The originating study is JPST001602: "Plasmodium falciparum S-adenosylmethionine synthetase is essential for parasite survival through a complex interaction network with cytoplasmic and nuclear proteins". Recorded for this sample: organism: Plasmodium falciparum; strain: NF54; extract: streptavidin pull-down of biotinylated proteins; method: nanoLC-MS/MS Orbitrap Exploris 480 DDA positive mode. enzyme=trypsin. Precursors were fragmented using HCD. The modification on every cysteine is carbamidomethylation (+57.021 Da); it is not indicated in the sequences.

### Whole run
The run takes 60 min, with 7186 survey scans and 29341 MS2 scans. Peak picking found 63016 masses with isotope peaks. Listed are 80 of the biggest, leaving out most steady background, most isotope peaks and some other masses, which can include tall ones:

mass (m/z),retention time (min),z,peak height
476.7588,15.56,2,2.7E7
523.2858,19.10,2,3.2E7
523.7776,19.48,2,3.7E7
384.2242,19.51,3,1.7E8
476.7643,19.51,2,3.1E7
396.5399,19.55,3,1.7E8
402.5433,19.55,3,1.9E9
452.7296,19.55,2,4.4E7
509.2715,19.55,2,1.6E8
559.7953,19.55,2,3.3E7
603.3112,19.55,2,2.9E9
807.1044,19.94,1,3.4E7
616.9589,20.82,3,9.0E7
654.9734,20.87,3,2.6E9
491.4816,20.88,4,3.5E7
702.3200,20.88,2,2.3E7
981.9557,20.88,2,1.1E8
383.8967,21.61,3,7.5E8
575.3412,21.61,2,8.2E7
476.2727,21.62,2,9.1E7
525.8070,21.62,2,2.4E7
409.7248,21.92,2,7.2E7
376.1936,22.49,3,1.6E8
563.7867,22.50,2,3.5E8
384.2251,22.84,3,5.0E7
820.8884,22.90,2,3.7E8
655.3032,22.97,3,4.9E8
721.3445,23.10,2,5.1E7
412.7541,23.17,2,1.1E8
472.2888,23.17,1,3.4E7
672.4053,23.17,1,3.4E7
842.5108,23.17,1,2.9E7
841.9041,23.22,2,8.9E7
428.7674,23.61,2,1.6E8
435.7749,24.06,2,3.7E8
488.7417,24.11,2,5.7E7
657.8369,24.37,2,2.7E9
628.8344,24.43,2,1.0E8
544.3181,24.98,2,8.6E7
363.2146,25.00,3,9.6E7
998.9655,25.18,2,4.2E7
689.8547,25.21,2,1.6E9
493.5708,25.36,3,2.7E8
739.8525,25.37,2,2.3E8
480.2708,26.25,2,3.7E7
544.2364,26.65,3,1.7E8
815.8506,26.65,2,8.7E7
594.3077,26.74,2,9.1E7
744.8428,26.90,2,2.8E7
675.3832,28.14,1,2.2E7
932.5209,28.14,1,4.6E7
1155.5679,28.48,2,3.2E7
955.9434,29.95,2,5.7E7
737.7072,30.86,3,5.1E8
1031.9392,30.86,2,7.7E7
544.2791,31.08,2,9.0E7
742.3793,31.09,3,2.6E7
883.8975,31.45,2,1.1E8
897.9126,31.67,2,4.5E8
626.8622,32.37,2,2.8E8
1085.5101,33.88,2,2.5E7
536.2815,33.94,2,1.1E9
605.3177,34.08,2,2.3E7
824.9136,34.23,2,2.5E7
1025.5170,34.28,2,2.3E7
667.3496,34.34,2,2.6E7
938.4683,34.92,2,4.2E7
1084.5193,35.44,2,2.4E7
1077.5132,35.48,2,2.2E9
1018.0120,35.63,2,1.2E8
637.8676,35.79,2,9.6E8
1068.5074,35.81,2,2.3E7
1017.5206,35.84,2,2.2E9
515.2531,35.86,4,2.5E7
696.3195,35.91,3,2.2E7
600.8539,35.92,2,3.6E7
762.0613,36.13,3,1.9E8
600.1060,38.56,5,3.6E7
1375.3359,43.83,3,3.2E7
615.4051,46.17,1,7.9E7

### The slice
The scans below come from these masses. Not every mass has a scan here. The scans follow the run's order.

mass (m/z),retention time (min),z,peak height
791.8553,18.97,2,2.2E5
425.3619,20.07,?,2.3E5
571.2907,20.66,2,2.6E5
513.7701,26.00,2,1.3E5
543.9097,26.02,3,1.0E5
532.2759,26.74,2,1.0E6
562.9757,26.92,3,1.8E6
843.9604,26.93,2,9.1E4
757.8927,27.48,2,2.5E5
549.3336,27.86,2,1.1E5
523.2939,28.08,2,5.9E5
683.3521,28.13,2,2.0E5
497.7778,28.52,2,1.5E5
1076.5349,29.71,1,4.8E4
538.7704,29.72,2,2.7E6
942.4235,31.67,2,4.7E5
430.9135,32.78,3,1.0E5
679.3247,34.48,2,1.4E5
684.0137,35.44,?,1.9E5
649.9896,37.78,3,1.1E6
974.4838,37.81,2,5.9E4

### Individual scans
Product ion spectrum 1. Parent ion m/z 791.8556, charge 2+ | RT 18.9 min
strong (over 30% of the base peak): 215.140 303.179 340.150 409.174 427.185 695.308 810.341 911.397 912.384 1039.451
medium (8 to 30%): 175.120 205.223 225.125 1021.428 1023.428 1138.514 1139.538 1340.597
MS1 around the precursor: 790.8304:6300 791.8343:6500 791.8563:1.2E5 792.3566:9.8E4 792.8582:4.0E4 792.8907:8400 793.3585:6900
Peptide: ELDSVQTDNYDQR
Certainty: 0.99
Fragment ions: [(175.120, "y1"), (215.140, "a2"), (225.125, "b2-H2O"), (303.179, "y2"), (340.150, "b3-H2O"), (427.185, "b4-H2O"), (695.308, "y5"), (810.341, "y6"), (911.397, "y7"), (1021.428, "y8-H2O"), (1039.451, "y8"), (1138.514, "y9"), (1340.597, "y11")]

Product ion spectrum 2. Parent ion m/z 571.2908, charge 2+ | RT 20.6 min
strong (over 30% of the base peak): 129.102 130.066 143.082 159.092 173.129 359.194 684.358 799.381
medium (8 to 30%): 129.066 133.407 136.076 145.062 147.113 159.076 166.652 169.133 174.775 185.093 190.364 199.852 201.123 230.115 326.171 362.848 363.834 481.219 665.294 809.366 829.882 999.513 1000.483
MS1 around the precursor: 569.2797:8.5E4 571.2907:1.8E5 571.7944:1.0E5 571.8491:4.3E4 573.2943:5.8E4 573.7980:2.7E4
Peptide: AASIDPVEPDK
Certainty: 0.99
Fragment ions: [(129.102, "y1-H2O"), (143.082, "b2"), (147.113, "y1"), (230.115, "b3"), (326.171, "internal IDP"), (359.194, "y3"), (684.358, "y6"), (799.381, "y7"), (999.513, "y9")]

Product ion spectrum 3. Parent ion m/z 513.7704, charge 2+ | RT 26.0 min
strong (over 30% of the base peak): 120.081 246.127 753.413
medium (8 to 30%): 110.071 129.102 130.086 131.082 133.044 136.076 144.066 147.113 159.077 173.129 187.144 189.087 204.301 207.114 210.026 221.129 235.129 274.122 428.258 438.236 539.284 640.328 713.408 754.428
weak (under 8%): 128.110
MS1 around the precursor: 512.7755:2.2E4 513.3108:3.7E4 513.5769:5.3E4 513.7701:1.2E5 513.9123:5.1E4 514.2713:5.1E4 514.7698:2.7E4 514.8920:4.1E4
Peptide: CILTTGFSK
Certainty: 0.99
Fragment ions: [(120.081, "immonium F"), (129.102, "y1-H2O"), (130.086, "y1-NH3"), (131.082, "internal TG-CO"), (133.044, "a1"), (147.113, "y1"), (159.077, "internal TG"), (246.127, "a2"), (274.122, "b2"), (438.236, "y4"), (539.284, "y5"), (640.328, "y6"), (753.413, "y7")]

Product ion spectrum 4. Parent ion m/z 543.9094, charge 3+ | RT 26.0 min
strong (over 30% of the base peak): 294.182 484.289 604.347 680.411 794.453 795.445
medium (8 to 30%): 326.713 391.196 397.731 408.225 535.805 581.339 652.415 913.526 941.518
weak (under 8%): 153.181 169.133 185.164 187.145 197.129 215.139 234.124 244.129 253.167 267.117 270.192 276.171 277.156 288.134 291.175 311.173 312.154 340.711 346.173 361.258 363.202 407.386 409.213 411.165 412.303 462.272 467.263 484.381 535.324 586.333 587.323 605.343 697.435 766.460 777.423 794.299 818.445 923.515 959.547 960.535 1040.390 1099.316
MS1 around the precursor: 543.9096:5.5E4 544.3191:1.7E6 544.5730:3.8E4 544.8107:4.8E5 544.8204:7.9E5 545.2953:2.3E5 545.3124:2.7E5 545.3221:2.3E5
Peptide: no reliable match
Seems to contain ions of: LRVDPVNFK (2+, m/z 544.32): b2 270.192, y2 294.182, y3 408.225, b4 484.289, b5 581.339, y5 604.347, b6 680.411, b7 794.453, y7 818.445, b8 941.518

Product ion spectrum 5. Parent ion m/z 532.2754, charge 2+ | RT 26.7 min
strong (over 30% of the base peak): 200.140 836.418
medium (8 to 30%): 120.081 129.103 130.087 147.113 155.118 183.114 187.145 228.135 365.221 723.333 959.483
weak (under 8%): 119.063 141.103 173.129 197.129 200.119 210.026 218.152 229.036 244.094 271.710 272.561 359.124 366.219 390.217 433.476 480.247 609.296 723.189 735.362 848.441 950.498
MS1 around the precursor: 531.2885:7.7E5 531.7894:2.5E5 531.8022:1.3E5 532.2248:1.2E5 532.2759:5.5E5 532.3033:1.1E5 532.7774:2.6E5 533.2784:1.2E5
Peptide: NILNEDFAK
Certainty: 0.99
Fragment ions: [(120.081, "immonium F"), (129.103, "y1-H2O"), (130.087, "y1-NH3"), (147.113, "y1"), (200.140, "a2"), (218.152, "y2"), (228.135, "b2"), (244.094, "internal NE"), (359.124, "internal NED"), (365.221, "y3"), (480.247, "y4"), (609.296, "y5"), (723.333, "y6"), (836.418, "y7")]

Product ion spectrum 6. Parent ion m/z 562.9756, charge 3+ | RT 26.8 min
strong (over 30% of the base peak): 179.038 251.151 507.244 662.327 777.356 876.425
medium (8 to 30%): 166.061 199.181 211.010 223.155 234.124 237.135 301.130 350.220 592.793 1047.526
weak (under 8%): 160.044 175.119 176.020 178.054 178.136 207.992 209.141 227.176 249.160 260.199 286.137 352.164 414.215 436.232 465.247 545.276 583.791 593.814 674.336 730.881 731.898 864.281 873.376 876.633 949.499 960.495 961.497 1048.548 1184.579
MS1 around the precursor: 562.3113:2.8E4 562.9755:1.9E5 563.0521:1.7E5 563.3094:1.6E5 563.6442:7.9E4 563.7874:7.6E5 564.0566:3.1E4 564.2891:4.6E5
Peptide: LLIYHSEENINTLK
Certainty: 0.90
Fragment ions: [(199.181, "a2"), (227.176, "b2"), (260.199, "y2"), (583.791, "y10-H2O(2+)"), (592.793, "y10(2+)"), (674.336, "y11(2+)"), (730.881, "y12(2+)"), (960.495, "y8"), (961.497, "y8 iso1"), (1047.526, "y9"), (1184.579, "y10")]
Probably co-isolated: LHVDPENFR (2+, m/z 563.79): y1 175.119, b2 251.151, b3 350.220, y3 436.232, b4 465.247, y5 662.327, y6 777.356, y7 876.425

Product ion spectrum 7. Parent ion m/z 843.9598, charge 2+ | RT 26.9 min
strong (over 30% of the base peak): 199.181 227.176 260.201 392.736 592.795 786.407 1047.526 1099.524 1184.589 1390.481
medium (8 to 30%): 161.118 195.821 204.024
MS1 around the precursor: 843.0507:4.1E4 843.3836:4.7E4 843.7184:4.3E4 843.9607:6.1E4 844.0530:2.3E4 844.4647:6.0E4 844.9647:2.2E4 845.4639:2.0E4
The same neutral mass as scan 6, at another charge and at about the same time. Shared peaks include scan 6's b2, y2, y9, y10 and y10(2+).
Peptide: LLIYHSEENINTLK
Certainty: 0.90
Fragment ions: [(199.181, "a2"), (227.176, "b2"), (260.201, "y2"), (592.795, "y10(2+)"), (1047.526, "y9"), (1099.524, "b9"), (1184.589, "y10")]

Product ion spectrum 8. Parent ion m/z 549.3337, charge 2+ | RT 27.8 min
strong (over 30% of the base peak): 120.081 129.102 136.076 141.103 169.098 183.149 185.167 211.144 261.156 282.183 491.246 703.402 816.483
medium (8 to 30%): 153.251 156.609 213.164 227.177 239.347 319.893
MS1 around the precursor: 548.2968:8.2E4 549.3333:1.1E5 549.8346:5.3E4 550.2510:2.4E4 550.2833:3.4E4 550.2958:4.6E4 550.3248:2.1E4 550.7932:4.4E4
Peptide: APIIVITENK
Certainty: 0.99
Fragment ions: [(129.102, "y1-H2O"), (141.103, "a2"), (169.098, "b2"), (261.156, "y2"), (282.183, "b3"), (491.246, "y4"), (703.402, "y6"), (816.483, "y7")]

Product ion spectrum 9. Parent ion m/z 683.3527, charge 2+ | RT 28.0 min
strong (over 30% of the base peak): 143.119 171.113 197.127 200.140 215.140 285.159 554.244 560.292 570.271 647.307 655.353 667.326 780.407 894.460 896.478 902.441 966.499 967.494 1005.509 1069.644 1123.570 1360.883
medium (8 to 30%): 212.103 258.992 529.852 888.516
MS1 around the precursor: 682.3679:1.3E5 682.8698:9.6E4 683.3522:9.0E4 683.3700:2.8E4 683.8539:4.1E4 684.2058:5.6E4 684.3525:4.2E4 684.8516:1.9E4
Peptide: EITQNLIDEYK
Certainty: 0.90
Fragment ions: [(215.140, "a2"), (554.244, "y4"), (667.326, "y5"), (780.407, "y6"), (894.460, "y7"), (1005.509, "y8-NH3"), (1123.570, "y9")]

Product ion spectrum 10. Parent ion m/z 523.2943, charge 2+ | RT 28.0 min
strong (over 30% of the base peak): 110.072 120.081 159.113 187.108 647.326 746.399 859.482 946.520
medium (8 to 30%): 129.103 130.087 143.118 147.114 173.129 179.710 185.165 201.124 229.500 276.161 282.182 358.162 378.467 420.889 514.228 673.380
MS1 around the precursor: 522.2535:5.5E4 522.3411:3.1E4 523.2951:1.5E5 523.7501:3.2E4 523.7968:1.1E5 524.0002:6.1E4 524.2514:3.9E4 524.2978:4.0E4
Peptide: VSIVEEIEK
Certainty: 0.99
Fragment ions: [(129.103, "y1-H2O"), (130.087, "y1-NH3"), (147.114, "y1"), (159.113, "a2"), (173.129, "internal SI-CO"), (187.108, "b2"), (201.124, "internal SI"), (276.161, "y2"), (282.182, "b3-H2O"), (358.162, "internal VEE"), (647.326, "y5"), (746.399, "y6"), (859.482, "y7"), (946.520, "y8")]

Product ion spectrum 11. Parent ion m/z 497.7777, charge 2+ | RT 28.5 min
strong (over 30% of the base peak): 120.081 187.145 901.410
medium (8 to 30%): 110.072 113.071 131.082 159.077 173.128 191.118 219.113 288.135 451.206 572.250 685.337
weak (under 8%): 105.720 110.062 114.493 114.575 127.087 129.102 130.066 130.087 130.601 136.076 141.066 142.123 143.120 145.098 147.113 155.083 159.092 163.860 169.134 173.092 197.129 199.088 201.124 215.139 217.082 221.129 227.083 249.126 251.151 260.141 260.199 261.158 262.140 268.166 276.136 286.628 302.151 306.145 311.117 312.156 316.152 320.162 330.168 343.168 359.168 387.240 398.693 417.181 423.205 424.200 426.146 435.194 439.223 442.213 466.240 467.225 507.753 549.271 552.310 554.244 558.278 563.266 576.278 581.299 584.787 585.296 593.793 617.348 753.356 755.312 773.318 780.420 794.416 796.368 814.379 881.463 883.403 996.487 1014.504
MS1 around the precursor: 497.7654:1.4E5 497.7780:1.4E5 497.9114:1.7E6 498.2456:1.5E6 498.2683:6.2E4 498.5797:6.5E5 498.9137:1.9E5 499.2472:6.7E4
Peptide: LTYDIELK
Certainty: 0.75
Close rivals: something unlisted (prob. 0.25)
Fragment ions: [(129.102, "y1-H2O"), (130.087, "y1-NH3"), (136.076, "immonium Y"), (147.113, "y1"), (187.145, "a2"), (197.129, "b2-H2O"), (215.139, "b2"), (260.199, "y2"), (617.348, "y5"), (780.420, "y6"), (881.463, "y7")]

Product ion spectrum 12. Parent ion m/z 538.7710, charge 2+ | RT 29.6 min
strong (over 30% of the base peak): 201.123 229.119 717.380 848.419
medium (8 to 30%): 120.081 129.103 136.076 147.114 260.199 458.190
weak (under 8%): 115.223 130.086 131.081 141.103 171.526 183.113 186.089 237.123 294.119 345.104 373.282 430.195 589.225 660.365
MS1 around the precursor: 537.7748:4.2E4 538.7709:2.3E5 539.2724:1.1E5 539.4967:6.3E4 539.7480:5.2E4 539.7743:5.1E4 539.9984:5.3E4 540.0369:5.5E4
Peptide: DLMGGDDLIK
Certainty: 0.99
Fragment ions: [(129.103, "y1-H2O"), (130.086, "y1-NH3"), (147.114, "y1"), (201.123, "a2"), (229.119, "b2"), (260.199, "y2"), (345.104, "internal GGDD"), (373.282, "y3"), (589.225, "b6"), (660.365, "y6"), (717.380, "y7"), (848.419, "y8")]

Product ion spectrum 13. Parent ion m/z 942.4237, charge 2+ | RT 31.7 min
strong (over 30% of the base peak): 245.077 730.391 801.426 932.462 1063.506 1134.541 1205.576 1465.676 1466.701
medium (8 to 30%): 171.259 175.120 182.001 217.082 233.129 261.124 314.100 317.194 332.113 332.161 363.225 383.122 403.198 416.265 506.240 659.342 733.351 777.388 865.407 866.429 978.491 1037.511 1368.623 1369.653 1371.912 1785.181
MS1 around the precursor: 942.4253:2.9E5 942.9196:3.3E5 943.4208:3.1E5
Peptide: DESSPYAAMMAAQDVAAR
Certainty: 0.99
Fragment ions: [(175.120, "y1"), (217.082, "a2"), (233.129, "internal PY-CO"), (245.077, "b2"), (261.124, "internal PY"), (314.100, "b3-H2O"), (317.194, "y3"), (332.113, "b3"), (332.161, "internal PYA"), (403.198, "internal PYAA"), (416.265, "y4"), (659.342, "y6"), (730.391, "y7"), (733.351, "y14(2+)"), (801.426, "y8"), (932.462, "y9"), (1063.506, "y10"), (1134.541, "y11"), (1205.576, "y12"), (1368.623, "y13"), (1465.676, "y14")]

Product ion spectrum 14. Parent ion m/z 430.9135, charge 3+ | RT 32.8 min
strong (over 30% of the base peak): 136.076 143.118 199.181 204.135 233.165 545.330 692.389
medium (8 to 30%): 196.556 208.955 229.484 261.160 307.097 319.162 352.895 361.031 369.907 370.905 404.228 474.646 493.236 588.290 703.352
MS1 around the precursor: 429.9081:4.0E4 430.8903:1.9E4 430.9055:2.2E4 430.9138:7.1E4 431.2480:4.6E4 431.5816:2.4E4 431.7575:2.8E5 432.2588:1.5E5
Peptide: unknown

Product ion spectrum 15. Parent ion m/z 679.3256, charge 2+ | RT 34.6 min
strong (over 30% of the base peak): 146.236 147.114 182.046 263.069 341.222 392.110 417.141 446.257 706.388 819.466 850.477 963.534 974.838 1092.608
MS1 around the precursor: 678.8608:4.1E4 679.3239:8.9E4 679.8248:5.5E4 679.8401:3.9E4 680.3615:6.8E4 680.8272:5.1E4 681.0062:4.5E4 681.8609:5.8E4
Peptide: DM(ox)EFIADM(ox)LLK
Certainty: 0.99
Fragment ions: [(147.114, "y1"), (263.069, "b2"), (392.110, "b3"), (706.388, "y6"), (819.466, "y7")]

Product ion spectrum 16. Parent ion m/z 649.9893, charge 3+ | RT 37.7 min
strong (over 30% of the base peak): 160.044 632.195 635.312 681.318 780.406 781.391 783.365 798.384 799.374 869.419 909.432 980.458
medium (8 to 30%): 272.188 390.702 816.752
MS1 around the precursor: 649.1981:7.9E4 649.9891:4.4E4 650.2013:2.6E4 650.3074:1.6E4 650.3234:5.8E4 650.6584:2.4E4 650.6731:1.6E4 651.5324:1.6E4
Peptide: HSLIDDVEAVAYPSFER
Certainty: 0.90
Fragment ions: [(390.702, "b7(2+)"), (635.312, "y5"), (681.318, "b6"), (798.384, "y6"), (869.419, "y7"), (909.432, "b8"), (980.458, "b9")]

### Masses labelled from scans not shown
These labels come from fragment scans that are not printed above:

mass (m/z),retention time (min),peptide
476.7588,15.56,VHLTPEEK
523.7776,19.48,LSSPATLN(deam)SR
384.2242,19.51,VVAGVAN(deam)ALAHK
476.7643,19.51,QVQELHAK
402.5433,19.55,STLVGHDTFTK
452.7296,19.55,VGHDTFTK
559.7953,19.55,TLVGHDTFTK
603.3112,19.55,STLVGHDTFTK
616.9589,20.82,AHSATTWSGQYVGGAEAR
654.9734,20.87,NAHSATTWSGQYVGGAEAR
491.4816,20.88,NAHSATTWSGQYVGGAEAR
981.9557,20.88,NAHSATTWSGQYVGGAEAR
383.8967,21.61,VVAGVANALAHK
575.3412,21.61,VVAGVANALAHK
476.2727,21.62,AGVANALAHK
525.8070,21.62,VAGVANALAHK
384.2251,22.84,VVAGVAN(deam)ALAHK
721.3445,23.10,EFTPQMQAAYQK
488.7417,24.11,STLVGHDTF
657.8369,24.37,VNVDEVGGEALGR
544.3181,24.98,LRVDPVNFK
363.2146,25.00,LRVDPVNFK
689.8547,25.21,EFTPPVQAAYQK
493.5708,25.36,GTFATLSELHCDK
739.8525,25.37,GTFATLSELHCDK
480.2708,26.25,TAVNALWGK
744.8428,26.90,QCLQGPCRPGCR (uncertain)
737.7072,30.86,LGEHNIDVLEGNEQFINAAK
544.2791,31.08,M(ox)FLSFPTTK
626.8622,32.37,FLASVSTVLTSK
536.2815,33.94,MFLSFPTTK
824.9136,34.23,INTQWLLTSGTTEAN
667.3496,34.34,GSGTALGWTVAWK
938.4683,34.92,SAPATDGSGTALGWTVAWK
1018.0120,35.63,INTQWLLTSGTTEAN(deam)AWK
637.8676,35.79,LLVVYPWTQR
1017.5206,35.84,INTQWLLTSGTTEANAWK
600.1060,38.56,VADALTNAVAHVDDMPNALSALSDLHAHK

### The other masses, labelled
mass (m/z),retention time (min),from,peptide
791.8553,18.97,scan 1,ELDSVQTDNYDQR
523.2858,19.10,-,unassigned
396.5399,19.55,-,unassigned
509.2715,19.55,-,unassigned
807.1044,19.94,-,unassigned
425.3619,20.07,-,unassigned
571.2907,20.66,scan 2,AASIDPVEPDK
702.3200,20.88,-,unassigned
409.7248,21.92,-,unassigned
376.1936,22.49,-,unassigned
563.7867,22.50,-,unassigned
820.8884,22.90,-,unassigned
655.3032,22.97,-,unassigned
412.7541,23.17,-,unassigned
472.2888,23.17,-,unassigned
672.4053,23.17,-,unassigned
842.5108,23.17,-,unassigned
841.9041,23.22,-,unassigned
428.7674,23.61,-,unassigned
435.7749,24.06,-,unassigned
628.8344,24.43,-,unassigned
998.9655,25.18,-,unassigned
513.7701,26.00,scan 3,CILTTGFSK
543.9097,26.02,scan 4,unassigned
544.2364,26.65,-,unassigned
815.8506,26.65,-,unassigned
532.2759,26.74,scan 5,NILNEDFAK
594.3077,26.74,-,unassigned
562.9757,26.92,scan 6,LLIYHSEENINTLK
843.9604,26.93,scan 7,LLIYHSEENINTLK
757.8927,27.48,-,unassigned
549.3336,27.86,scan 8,APIIVITENK
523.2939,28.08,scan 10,VSIVEEIEK
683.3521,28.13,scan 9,EITQNLIDEYK
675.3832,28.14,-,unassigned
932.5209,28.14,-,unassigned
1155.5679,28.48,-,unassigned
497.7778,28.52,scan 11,LTYDIELK (uncertain)
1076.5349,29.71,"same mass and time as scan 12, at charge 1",DLMGGDDLIK
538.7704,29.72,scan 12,DLMGGDDLIK
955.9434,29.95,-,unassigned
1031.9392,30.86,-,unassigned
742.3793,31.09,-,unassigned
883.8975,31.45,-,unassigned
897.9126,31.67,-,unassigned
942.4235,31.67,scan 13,DESSPYAAMMAAQDVAAR
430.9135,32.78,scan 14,unassigned
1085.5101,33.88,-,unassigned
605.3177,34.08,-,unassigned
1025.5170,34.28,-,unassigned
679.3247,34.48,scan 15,DM(ox)EFIADM(ox)LLK
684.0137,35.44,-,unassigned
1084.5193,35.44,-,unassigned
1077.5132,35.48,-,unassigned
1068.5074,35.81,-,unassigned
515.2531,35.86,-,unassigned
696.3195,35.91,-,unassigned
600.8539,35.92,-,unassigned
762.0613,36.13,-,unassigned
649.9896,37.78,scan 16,HSLIDDVEAVAYPSFER
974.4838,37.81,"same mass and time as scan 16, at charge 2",HSLIDDVEAVAYPSFER
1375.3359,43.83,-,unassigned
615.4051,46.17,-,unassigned